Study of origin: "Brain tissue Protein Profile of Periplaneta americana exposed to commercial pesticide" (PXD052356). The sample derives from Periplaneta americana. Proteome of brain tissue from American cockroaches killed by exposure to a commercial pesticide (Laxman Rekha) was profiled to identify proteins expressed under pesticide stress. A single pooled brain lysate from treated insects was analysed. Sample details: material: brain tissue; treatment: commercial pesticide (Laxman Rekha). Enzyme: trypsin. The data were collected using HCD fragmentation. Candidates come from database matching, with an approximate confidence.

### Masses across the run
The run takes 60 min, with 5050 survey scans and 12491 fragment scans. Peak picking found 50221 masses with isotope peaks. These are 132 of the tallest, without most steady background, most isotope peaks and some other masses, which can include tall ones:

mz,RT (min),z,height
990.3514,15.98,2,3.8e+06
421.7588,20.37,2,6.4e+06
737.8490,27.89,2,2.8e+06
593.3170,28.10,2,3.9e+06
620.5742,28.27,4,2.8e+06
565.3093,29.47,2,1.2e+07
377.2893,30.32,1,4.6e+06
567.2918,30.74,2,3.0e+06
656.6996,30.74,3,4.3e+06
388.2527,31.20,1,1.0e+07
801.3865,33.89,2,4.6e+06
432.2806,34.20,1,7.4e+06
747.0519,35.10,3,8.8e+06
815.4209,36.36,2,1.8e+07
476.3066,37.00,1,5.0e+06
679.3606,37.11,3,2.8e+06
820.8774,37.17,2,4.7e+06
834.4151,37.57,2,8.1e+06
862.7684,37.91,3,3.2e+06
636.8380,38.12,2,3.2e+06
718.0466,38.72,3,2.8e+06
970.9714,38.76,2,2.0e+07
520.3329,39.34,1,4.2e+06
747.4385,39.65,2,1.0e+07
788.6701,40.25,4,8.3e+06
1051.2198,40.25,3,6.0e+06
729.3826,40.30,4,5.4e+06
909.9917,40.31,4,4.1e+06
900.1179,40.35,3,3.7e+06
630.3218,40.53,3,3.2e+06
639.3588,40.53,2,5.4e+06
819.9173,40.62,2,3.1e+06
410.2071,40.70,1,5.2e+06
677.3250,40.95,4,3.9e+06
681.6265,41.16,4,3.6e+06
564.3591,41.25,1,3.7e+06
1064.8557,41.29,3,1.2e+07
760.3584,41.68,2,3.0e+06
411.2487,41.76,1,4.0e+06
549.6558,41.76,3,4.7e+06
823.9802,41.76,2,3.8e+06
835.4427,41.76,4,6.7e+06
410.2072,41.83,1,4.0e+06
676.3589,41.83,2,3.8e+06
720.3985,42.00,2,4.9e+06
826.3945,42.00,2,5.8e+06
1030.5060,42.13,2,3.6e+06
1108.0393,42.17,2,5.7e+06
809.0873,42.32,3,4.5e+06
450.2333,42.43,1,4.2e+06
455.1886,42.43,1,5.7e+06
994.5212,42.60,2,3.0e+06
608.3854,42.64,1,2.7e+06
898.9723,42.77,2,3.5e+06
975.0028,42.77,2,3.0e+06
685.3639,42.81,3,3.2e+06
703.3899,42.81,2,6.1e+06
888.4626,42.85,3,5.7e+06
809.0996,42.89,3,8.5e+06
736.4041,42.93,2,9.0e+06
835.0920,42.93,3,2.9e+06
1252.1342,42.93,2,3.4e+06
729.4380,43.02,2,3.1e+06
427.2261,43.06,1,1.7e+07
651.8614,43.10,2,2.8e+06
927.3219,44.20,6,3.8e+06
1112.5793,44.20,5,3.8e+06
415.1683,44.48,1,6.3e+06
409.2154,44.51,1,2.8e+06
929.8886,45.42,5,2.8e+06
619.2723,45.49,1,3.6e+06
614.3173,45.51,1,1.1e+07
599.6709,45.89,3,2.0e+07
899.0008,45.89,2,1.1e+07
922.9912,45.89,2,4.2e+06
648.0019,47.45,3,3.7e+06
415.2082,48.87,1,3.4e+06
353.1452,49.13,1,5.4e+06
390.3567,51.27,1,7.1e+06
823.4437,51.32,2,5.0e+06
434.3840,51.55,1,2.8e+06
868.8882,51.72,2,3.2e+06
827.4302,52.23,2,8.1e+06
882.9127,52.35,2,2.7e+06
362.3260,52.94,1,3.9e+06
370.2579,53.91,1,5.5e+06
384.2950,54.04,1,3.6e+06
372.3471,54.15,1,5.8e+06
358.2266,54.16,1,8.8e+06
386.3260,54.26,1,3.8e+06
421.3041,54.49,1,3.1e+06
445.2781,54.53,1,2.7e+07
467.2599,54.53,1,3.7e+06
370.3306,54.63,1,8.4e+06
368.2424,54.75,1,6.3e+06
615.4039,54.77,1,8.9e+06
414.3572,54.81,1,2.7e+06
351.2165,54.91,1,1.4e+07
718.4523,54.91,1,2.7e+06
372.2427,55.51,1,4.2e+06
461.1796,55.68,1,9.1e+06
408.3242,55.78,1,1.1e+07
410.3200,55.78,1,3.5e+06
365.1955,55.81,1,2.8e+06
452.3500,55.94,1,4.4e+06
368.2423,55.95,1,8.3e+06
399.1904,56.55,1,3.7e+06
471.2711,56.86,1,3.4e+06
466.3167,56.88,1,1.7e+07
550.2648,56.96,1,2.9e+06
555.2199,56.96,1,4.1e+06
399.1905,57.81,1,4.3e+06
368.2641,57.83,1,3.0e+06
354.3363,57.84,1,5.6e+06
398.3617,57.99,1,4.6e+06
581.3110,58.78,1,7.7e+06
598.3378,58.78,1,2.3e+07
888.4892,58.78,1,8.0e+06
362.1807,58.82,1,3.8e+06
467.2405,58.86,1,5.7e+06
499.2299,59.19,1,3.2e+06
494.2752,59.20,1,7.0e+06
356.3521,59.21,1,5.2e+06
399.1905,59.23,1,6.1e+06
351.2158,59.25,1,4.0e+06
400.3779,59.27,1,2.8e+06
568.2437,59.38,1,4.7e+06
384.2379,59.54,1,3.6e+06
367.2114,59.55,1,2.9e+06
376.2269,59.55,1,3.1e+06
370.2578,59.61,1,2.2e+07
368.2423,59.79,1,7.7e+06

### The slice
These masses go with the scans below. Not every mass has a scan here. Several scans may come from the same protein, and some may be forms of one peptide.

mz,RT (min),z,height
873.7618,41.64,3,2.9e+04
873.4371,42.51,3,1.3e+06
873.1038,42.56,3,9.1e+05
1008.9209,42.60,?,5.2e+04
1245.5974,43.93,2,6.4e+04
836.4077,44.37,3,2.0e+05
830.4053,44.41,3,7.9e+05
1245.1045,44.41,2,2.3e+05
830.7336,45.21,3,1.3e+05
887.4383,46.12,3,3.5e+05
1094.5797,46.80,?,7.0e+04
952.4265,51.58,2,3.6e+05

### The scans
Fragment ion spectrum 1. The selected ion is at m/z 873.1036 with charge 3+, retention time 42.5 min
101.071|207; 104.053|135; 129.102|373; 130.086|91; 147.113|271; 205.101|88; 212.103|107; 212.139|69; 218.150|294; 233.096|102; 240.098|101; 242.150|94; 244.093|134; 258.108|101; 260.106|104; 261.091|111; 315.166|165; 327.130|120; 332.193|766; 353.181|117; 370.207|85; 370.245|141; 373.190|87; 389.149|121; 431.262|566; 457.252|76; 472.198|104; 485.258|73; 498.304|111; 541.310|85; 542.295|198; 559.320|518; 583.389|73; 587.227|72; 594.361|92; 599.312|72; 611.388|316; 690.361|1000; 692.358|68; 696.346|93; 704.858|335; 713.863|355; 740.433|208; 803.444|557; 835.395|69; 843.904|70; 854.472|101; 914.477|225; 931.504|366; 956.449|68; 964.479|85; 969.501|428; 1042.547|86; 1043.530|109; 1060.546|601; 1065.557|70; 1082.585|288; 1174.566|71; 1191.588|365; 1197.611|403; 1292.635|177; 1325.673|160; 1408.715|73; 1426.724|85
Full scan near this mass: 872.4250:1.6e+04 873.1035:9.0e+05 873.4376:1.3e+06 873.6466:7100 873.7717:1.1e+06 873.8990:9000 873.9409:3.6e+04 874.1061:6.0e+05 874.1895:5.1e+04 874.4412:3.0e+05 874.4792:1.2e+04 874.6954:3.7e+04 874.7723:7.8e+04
Interpreted peaks: 101.071 (immonium Q) | 104.053 (immonium M) | 129.102 (y1-H2O) | 130.086 (y1-NH3) | 147.113 (y1) | 205.101 (int TM-CO) | 218.150 (y2) | 233.096 (int TM) | 240.098 (int EQ-H2O) | 242.150 (int IQ) | 244.093 (int EN) | 258.108 (int EQ) | 260.106 (int MQ) | 261.091 (int ME) | 315.166 (y3-NH3) | 332.193 (y3) | 370.207 (int IQQ) | 370.245 (b3) | 373.190 (int QLM) | 389.149 (int MEQ) | 431.262 (y4) | 485.258 (b8++) | 498.304 (b4) | 542.295 (y5-NH3) | 559.320 (y5) | 583.389 (a5) | 594.361 (b5-NH3) | 599.312 (b10++) | 611.388 (b5) | 690.361 (y6) | 704.858 (b12-H2O++) | 713.863 (b12++) | 740.433 (b6) | 803.444 (y7) | 835.395 (b14-NH3++) | 843.904 (b14++) | 854.472 (b7) | 914.477 (y8-NH3) | 931.504 (y8) | 964.479 (b16++) | 969.501 (b8) | 1060.546 (y9) | 1065.557 (b9-NH3) | 1082.585 (b9) | 1174.566 (y10-NH3) | 1191.588 (y10) | 1197.611 (b10) | 1292.635 (y11) | 1325.673 (b11) | 1408.715 (b12-H2O) | 1426.724 (b12)
Candidate sequences:
* KIQQIENDLDQTMEQLMQVNAK: 0.99

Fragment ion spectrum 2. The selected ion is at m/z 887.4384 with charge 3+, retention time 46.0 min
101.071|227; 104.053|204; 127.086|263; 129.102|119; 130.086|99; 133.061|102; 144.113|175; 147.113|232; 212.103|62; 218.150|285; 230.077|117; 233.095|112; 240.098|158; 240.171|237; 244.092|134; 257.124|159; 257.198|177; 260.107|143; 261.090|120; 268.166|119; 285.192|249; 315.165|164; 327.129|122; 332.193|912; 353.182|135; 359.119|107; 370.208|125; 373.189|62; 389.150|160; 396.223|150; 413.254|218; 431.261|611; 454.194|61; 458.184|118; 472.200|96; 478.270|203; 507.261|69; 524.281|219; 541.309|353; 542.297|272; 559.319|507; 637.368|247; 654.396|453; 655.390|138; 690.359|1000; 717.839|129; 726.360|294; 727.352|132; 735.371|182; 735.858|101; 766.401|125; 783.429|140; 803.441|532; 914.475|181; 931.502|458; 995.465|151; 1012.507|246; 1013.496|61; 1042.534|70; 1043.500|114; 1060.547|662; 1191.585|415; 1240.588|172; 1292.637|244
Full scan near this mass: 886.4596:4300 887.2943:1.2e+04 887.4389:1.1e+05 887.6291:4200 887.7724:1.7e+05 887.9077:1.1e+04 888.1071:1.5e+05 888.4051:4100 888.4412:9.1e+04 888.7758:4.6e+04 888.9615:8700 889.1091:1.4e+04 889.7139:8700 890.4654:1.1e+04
Relative to scan 1, this peptide measures about 43.00 Da heavier. The peaks in common include scan 1's y4, y5, y6, y7, y8, y9, y10 and y11. Moved by the same mass: scan 1's b3 to 413.254, b4 to 541.309, b5 to 654.396, b6 to 783.429, b8 to 1012.507.
Interpreted peaks: 101.071 (immonium Q) | 104.053 (immonium M) | 129.102 (y1-H2O) | 130.086 (y1-NH3) | 144.113 (a1) | 147.113 (y1) | 218.150 (y2) | 230.077 (int ND) | 233.095 (int TM) | 244.092 (int EN) | 257.124 (int QQ) | 257.198 (a2) | 260.107 (int MQ) | 261.090 (int ME) | 268.166 (b2-NH3) | 285.192 (b2) | 315.165 (y3-NH3) | 332.193 (y3) | 359.119 (int END) | 370.208 (int IQQ) | 373.189 (int QLM) | 389.150 (int MEQ) | 396.223 (b3-NH3) | 413.254 (b3) | 431.261 (y4) | 472.200 (int IEND) | 524.281 (b4-NH3) | 541.309 (b4) | 542.297 (y5-NH3) | 559.319 (y5) | 637.368 (b5-NH3) | 654.396 (b5) | 690.359 (y6) | 726.360 (b12-H2O++) | 735.371 (b12++) | 766.401 (b6-NH3) | 783.429 (b6) | 803.441 (y7) | 914.475 (y8-NH3) | 931.502 (y8) | 1012.507 (b8) | 1042.534 (y9-H2O) | 1060.547 (y9) | 1191.585 (y10) | 1292.637 (y11)
Candidate sequences:
* K(carb)IQQIENDLDQTMEQLMQVNAK: 0.80
* (carb)-KIQQIENDLDQTMEQLMQVNAK: 0.10
The site of the modification is ambiguous.

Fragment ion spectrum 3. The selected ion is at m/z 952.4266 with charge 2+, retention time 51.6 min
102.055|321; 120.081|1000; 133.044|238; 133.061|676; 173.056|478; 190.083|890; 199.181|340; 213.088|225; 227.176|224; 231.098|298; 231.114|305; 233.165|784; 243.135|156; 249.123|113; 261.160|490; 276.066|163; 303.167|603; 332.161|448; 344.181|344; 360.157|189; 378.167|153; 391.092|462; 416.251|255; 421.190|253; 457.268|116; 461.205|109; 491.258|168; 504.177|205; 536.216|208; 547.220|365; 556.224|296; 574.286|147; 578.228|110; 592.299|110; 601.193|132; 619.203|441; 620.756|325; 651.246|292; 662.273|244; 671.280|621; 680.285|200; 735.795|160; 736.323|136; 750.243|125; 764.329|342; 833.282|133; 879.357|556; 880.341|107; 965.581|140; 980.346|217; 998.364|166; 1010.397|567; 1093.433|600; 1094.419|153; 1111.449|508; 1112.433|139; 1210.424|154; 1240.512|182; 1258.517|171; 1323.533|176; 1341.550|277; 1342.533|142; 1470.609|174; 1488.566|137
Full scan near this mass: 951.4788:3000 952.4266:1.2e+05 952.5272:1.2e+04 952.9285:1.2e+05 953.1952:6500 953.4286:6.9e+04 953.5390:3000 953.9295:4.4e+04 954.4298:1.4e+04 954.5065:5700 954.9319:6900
Interpreted peaks: 102.055 (immonium E) | 120.081 (immonium F) | 133.044 (immonium C(cam)) | 133.061 (y1) | 173.056 (y2-NH3) | 190.083 (y2) | 199.181 (int LI-CO) | 213.088 (int TE-H2O) | 227.176 (int LI) | 231.098 (int TE) | 231.114 (int TF-H2O) | 233.165 (a2) | 243.135 (int EL) | 249.123 (int TF) | 261.160 (b2) | 276.066 (int C(cam)D) | 303.167 (y3) | 344.181 (int TEL) | 360.157 (int LDM) | 378.167 (int FTE) | 391.092 (int C(cam)DD) | 416.251 (y4) | 421.190 (b3) | 457.268 (int TELI) | 461.205 (int LDMT) | 504.177 (int IC(cam)DD) | 536.216 (b4) | 651.246 (b5) | 764.329 (b6) | 879.357 (b7) | 1010.397 (b8) | 1093.433 (b9-H2O) | 1111.449 (b9) | 1240.512 (b10-H2O) | 1258.517 (b10) | 1341.550 (b11-H2O)
Candidate sequences:
* FIC(cam)DDLDMTFTELIGN: 0.99

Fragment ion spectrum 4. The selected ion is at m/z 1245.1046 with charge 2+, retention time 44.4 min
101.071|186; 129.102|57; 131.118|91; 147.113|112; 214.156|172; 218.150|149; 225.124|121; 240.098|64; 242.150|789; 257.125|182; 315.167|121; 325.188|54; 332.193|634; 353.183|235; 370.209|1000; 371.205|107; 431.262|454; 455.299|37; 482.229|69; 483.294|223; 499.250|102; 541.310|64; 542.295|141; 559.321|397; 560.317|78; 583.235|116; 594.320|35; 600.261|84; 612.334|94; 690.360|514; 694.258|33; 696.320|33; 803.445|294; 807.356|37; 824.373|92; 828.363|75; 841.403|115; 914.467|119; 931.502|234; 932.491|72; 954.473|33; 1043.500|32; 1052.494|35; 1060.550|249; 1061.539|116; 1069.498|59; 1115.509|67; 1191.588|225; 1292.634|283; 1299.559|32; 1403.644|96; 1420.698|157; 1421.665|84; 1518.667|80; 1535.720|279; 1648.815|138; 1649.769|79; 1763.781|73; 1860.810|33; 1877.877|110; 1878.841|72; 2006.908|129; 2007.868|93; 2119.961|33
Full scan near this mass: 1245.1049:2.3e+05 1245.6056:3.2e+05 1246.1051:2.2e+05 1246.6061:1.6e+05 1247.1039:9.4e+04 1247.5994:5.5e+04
Relative to scan 1, this peptide measures about 128.09 Da lighter. Shared peaks include that scan's y4, y5, y6, y7, y8, y9, y10 and y11. Moved by the same mass: scan 1's b3 to 242.150 (b2 here), b4 to 370.209 (b3 here), b5 to 483.294 (b4 here), b6 to 612.334 (b5 here), b8 to 841.403 (b7 here).
Interpreted peaks: 101.071 (immonium Q) | 129.102 (y1-H2O) | 147.113 (y1) | 214.156 (a2) | 218.150 (y2) | 225.124 (b2-NH3) | 242.150 (b2) | 257.125 (int QQ) | 315.167 (y3-NH3) | 332.193 (y3) | 353.183 (b3-NH3) | 370.209 (b3) | 431.262 (y4) | 455.299 (a4) | 483.294 (b4) | 499.250 (int QQIE) | 542.295 (y5-NH3) | 559.321 (y5) | 594.320 (b5-H2O) | 612.334 (b5) | 690.360 (y6) | 803.445 (y7) | 824.373 (b7-NH3) | 841.403 (b7) | 914.467 (y8-NH3) | 931.502 (y8) | 1052.494 (b9-NH3) | 1060.550 (y9) | 1191.588 (y10) | 1292.634 (y11) | 1420.698 (y12) | 1535.720 (y13) | 1648.815 (y14) | 1877.877 (y16) | 2006.908 (y17)
Candidate sequences:
* IQQIENDLDQTMEQLMQVNAK: 0.99

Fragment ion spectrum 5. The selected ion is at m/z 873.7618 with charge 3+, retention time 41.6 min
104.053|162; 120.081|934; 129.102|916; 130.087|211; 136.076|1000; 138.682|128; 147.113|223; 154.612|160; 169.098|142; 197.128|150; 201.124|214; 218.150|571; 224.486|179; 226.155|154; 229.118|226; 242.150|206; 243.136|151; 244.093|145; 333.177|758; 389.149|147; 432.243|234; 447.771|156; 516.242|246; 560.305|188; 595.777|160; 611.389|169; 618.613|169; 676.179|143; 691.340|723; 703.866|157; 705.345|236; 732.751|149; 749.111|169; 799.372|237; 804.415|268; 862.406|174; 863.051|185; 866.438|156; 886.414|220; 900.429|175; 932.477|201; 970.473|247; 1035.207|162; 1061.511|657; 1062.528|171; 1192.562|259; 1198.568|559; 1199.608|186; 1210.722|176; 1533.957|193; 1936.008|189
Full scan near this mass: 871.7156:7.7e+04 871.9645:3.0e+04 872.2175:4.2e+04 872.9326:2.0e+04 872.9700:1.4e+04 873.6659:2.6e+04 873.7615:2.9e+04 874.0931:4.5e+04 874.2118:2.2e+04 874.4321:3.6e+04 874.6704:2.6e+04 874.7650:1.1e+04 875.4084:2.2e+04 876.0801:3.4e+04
Compared with scan 1, the neutral mass is about 1.97 Da heavier. The peaks in common include that scan's b5, y1 and y2.
Interpreted peaks: 104.053 (immonium M) | 129.102 (y1-H2O) | 130.087 (y1-NH3) | 147.113 (y1) | 201.124 (y2-NH3) | 218.150 (y2) | 333.177 (y3) | 389.149 (int MEQ) | 432.243 (y4) | 560.305 (y5) | 611.389 (b5) | 691.340 (y6) | 705.345 (b12-H2O++) | 804.415 (y7) | 932.477 (y8) | 970.473 (b8) | 1061.511 (y9) | 1192.562 (y10) | 1198.568 (b10)
Candidate sequences:
* KIQQIEN(deam)DLDQTMEQLMQVN(deam)AK: 0.90

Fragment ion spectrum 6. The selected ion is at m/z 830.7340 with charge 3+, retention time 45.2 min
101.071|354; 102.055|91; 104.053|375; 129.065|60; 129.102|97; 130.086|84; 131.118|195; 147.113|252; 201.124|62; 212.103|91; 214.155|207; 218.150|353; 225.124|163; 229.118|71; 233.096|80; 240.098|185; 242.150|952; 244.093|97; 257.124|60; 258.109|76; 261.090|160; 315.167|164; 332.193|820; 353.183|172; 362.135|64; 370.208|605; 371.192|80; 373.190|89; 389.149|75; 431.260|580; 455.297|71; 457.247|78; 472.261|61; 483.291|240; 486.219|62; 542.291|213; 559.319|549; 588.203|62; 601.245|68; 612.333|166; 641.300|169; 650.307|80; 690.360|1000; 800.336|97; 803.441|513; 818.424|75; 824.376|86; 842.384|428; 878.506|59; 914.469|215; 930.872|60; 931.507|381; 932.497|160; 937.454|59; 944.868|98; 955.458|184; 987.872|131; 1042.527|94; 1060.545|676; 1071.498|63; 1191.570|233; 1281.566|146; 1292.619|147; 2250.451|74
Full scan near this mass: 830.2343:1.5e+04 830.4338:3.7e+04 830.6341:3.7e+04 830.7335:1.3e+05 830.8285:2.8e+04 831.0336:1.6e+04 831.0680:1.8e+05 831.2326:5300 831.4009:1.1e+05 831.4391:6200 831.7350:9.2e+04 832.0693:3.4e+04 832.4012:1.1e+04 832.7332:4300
Compared with scan 4, the neutral mass is about 0.99 Da heavier. Recurring here: scan 4's y4, y5, y6, y7, y8, y9, y10 and y11. Shifted by that mass: scan 4's b7 to 842.384.
Interpreted peaks: 101.071 (immonium Q) | 102.055 (immonium E) | 104.053 (immonium M) | 129.102 (y1-H2O) | 130.086 (y1-NH3) | 147.113 (y1) | 201.124 (y2-NH3) | 214.155 (a2) | 218.150 (y2) | 225.124 (b2-NH3) | 229.118 (int DL) | 233.096 (int TM) | 240.098 (int EQ-H2O) | 242.150 (b2) | 244.093 (int DQ) | 257.124 (int QQ) | 258.109 (int EQ) | 261.090 (int ME) | 315.167 (y3-NH3) | 332.193 (y3) | 353.183 (b3-NH3) | 362.135 (int TME) | 370.208 (b3) | 371.192 (int QIE) | 373.190 (int QLM) | 389.149 (int MEQ) | 431.260 (y4) | 455.297 (a4) | 472.261 (int LMQV) | 483.291 (b4) | 486.219 (int QIEN(deam)) | 542.291 (y5-NH3) | 559.319 (y5) | 612.333 (b5) | 690.360 (y6) | 803.441 (y7) | 824.376 (b7-H2O) | 842.384 (b7) | 914.469 (y8-NH3) | 931.507 (y8) | 937.454 (b8-H2O) | 955.458 (b8) | 1042.527 (y9-H2O) | 1060.545 (y9) | 1191.570 (y10) | 1292.619 (y11)
Candidate sequences:
* IQQIEN(deam)DLDQTMEQLMQVNAK: 0.90

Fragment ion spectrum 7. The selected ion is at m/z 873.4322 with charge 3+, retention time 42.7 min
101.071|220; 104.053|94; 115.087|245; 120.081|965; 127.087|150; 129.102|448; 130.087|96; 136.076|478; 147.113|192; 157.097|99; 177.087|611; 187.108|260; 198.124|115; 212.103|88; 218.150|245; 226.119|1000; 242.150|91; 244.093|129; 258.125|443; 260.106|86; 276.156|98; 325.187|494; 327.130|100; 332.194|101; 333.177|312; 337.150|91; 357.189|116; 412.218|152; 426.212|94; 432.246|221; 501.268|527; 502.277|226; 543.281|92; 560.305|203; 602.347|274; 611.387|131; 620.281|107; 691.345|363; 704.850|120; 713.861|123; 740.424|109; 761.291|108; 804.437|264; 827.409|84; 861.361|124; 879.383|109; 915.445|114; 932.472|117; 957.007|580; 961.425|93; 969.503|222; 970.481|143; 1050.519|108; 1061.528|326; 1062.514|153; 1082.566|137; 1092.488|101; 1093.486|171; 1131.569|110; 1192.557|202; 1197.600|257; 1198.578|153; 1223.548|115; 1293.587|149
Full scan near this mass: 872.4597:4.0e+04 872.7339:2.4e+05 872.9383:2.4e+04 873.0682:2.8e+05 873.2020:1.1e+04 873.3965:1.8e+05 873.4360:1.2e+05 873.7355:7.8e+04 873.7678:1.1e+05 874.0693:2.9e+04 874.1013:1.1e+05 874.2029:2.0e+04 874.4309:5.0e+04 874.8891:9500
Compared with scan 5, this peptide measures about 0.99 Da lighter. Recurring here: scan 5's y2, y3, y4, y5, y6, y8, y9 and y10. Moved by the same mass: scan 5's b8 to 969.503, b10 to 1197.600.
Interpreted peaks: 101.071 (immonium Q) | 104.053 (immonium M) | 129.102 (y1-H2O) | 130.087 (y1-NH3) | 147.113 (y1) | 218.150 (y2) | 333.177 (y3) | 432.246 (y4) | 543.281 (y5-NH3) | 560.305 (y5) | 611.387 (b5) | 691.345 (y6) | 704.850 (b12-H2O++) | 713.861 (b12++) | 740.424 (b6) | 804.437 (y7) | 915.445 (y8-NH3) | 932.472 (y8) | 969.503 (b8) | 1061.528 (y9) | 1082.566 (b9) | 1192.557 (y10) | 1197.600 (b10)
Candidate sequences:
* KIQQIENDLDQTMEQLMQVN(deam)AK: 0.98

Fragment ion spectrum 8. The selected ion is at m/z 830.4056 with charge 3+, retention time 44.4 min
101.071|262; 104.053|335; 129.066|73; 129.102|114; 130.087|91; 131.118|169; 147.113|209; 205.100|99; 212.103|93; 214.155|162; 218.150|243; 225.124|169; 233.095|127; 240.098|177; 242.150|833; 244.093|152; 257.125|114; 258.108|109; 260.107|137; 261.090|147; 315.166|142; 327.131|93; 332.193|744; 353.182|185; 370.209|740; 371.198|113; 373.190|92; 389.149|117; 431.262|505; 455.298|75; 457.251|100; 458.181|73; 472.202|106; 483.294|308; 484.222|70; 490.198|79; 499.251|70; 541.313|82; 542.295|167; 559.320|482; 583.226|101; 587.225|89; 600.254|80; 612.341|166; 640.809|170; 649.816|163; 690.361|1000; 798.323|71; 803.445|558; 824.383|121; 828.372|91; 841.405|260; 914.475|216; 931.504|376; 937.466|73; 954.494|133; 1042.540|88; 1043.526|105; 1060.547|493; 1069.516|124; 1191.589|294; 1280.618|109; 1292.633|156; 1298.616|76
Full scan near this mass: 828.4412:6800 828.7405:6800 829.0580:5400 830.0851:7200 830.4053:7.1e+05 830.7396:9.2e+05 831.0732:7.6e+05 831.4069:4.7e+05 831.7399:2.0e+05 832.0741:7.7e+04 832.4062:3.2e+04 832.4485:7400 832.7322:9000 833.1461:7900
Same neutral mass as scan 4, in a different charge state and at about the same time. Recurring here: scan 4's y4, y5, y6, y7, y8, y9, y10 and y11.
Interpreted peaks: 101.071 (immonium Q) | 104.053 (immonium M) | 129.102 (y1-H2O) | 130.087 (y1-NH3) | 147.113 (y1) | 205.100 (int TM-CO) | 214.155 (a2) | 218.150 (y2) | 225.124 (b2-NH3) | 233.095 (int TM) | 240.098 (int EQ-H2O) | 242.150 (b2) | 244.093 (int EN) | 257.125 (int QQ) | 258.108 (int EQ) | 260.107 (int MQ) | 261.090 (int ME) | 315.166 (y3-NH3) | 332.193 (y3) | 353.182 (b3-NH3) | 370.209 (b3) | 373.190 (int QLM) | 389.149 (int MEQ) | 431.262 (y4) | 455.298 (a4) | 472.202 (int IEND) | 483.294 (b4) | 490.198 (int QTME) | 499.251 (int QQIE) | 542.295 (y5-NH3) | 559.320 (y5) | 612.341 (b5) | 690.361 (y6) | 803.445 (y7) | 824.383 (b7-NH3) | 841.405 (b7) | 914.475 (y8-NH3) | 931.504 (y8) | 937.466 (b8-NH3) | 954.494 (b8) | 1042.540 (y9-H2O) | 1043.526 (y9-NH3) | 1060.547 (y9) | 1069.516 (b9) | 1191.589 (y10) | 1280.618 (b11-H2O) | 1292.633 (y11) | 1298.616 (b11)
Candidate sequences:
* IQQIENDLDQTMEQLMQVNAK: 0.99

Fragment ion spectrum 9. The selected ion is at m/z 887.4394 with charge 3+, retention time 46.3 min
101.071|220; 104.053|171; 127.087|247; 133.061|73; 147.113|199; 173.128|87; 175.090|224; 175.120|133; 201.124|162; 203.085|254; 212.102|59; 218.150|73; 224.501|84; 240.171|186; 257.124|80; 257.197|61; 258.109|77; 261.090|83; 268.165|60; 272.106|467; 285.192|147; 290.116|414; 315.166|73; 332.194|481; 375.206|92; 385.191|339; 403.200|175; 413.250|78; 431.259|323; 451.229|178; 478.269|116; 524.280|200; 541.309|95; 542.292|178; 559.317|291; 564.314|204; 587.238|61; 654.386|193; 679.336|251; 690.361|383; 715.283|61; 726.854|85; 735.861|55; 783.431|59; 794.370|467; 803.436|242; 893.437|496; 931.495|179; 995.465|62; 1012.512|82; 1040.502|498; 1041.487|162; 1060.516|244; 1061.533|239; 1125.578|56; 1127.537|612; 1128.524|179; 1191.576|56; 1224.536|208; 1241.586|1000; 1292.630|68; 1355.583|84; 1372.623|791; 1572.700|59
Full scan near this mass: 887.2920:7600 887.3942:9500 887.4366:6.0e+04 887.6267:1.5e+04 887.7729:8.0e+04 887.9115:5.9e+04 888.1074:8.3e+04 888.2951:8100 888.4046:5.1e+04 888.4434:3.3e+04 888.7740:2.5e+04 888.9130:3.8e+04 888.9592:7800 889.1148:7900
Relative to scan 1, this peptide measures about 43.01 Da heavier. Shared peaks include scan 1's y3, y4, y5, y6, y7, y8, y10 and y11. Shifted by that mass: that scan's b3 to 413.250, b4 to 541.309, b5 to 654.386, b6 to 783.431, b8 to 1012.512.
Interpreted peaks: 101.071 (immonium Q) | 104.053 (immonium M) | 147.113 (y1) | 201.124 (y2-NH3) | 218.150 (y2) | 257.197 (a2) | 268.165 (b2-NH3) | 285.192 (b2) | 315.166 (y3-NH3) | 332.194 (y3) | 413.250 (b3) | 431.259 (y4) | 524.280 (b4-NH3) | 541.309 (b4) | 542.292 (y5-NH3) | 559.317 (y5) | 654.386 (b5) | 690.361 (y6) | 726.854 (b12-NH3++) | 783.431 (b6) | 803.436 (y7) | 931.495 (y8) | 995.465 (b8-NH3) | 1012.512 (b8) | 1060.516 (y18++) | 1125.578 (b9) | 1191.576 (y10) | 1292.630 (y11)
Candidate sequences:
* K(carb)IQQIENDLDQTMEQLMQVNAK: 0.75
* (carb)-KIQQIENDLDQTMEQLMQVNAK: 0.15
The site of the modification is ambiguous.

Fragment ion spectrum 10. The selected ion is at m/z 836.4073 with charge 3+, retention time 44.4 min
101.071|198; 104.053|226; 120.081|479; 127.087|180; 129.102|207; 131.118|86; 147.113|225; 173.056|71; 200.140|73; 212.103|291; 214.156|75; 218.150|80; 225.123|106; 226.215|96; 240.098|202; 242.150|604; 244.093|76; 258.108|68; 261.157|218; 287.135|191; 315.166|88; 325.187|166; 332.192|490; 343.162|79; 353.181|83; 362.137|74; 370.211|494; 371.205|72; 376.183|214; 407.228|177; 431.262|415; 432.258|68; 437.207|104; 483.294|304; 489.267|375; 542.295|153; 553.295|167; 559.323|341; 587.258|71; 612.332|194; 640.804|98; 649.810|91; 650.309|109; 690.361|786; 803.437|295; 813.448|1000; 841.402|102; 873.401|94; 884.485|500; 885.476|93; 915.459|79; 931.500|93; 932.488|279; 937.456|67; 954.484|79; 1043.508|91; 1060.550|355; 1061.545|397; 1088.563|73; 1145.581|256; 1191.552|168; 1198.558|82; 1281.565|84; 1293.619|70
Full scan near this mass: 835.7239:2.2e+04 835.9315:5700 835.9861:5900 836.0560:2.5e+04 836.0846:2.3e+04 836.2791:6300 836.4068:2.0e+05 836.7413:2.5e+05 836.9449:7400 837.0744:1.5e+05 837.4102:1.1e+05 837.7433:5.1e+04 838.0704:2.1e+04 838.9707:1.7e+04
Interpreted peaks: 101.071 (immonium Q) | 104.053 (immonium M) | 129.102 (y1-H2O) | 147.113 (y1) | 200.140 (y2-H2O) | 214.156 (a2) | 218.150 (y2) | 225.123 (b2-NH3) | 240.098 (int EQ-H2O) | 242.150 (b2) | 244.093 (int EN) | 258.108 (int EQ) | 315.166 (y3-NH3) | 332.192 (y3) | 343.162 (int NDL) | 353.181 (b3-NH3) | 370.211 (b3) | 431.262 (y4) | 483.294 (b4) | 542.295 (y5-NH3) | 559.323 (y5) | 612.332 (b5) | 690.361 (y6) | 803.437 (y7) | 841.402 (b7) | 931.500 (y8) | 937.456 (b8-NH3) | 954.484 (b8) | 1043.508 (y9-NH3) | 1060.550 (y9) | 1061.545 (y9 isotope)
Candidate sequences:
* IQQIENDLDQTM(ox)EQLMQVNAK with an M+2 precursor: 0.98

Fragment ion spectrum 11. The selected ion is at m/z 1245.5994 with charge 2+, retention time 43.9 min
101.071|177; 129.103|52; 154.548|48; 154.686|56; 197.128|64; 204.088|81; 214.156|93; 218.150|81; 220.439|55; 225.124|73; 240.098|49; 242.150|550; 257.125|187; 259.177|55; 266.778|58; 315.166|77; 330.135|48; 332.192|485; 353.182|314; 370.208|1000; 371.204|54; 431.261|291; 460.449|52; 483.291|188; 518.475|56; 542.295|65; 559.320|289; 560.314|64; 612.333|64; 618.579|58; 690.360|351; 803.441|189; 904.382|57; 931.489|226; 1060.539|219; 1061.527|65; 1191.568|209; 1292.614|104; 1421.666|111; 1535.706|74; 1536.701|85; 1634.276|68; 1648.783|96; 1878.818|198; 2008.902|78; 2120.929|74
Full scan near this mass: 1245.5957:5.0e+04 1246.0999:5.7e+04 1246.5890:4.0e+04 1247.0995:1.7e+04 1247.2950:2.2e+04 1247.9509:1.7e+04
Interpreted peaks: 101.071 (immonium Q) | 129.103 (y1-H2O) | 214.156 (a2) | 218.150 (y2) | 225.124 (b2-NH3) | 242.150 (b2) | 257.125 (int QQ) | 315.166 (y3-NH3) | 332.192 (y3) | 353.182 (b3-NH3) | 370.208 (b3) | 431.261 (y4) | 483.291 (b4) | 542.295 (y5-NH3) | 559.320 (y5) | 612.333 (b5) | 690.360 (y6) | 803.441 (y7) | 931.489 (y8) | 1060.539 (y9) | 1191.568 (y10) | 1292.614 (y11) | 1421.666 (y12) | 1536.701 (y13)
Candidate sequences:
* IQQIENDLDQ(deam)TMEQLMQVNAK: 0.40
* IQQIEN(deam)DLDQTMEQLMQVNAK: 0.40
* IQQIENDLDQTMEQLMQVNAK with an M+1 precursor: 0.05
The 1 Da shift has two readings: isotope or deamidation.

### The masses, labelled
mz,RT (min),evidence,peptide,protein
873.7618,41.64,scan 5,KIQQIEN(deam)DLDQTMEQLMQVN(deam)AK,Tropomyosin Per a 7.0102 (P0DSM7)
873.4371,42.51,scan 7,KIQQIENDLDQTMEQLMQVN(deam)AK,Tropomyosin Per a 7.0102 (P0DSM7)
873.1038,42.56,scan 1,KIQQIENDLDQTMEQLMQVNAK,Tropomyosin Per a 7.0102 (P0DSM7)
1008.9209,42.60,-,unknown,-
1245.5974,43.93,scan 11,IQQIENDLDQ(deam)TMEQLMQVNAK (uncertain),Tropomyosin Per a 7.0102 (P0DSM7)
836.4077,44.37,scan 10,IQQIENDLDQTM(ox)EQLMQVNAK with an M+2 precursor,Tropomyosin Per a 7.0102 (P0DSM7)
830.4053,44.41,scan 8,IQQIENDLDQTMEQLMQVNAK,Tropomyosin Per a 7.0102 (P0DSM7)
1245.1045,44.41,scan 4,IQQIENDLDQTMEQLMQVNAK,Tropomyosin Per a 7.0102 (P0DSM7)
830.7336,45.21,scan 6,IQQIEN(deam)DLDQTMEQLMQVNAK,Tropomyosin Per a 7.0102 (P0DSM7)
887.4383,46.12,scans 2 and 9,K(carb)IQQIENDLDQTMEQLMQVNAK (site uncertain),Tropomyosin Per a 7.0102 (P0DSM7)
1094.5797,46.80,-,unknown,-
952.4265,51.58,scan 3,FIC(cam)DDLDMTFTELIGN,a variant or close relative of Tropomyosin Per a 7.0102 (P0DSM7)

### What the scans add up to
- Scans 1, 2, 3, 4, 5, 6, 7, 8, 9, 10 and 11: 3 peptides of Tropomyosin Per a 7.0102 (P0DSM7) or of its close relatives.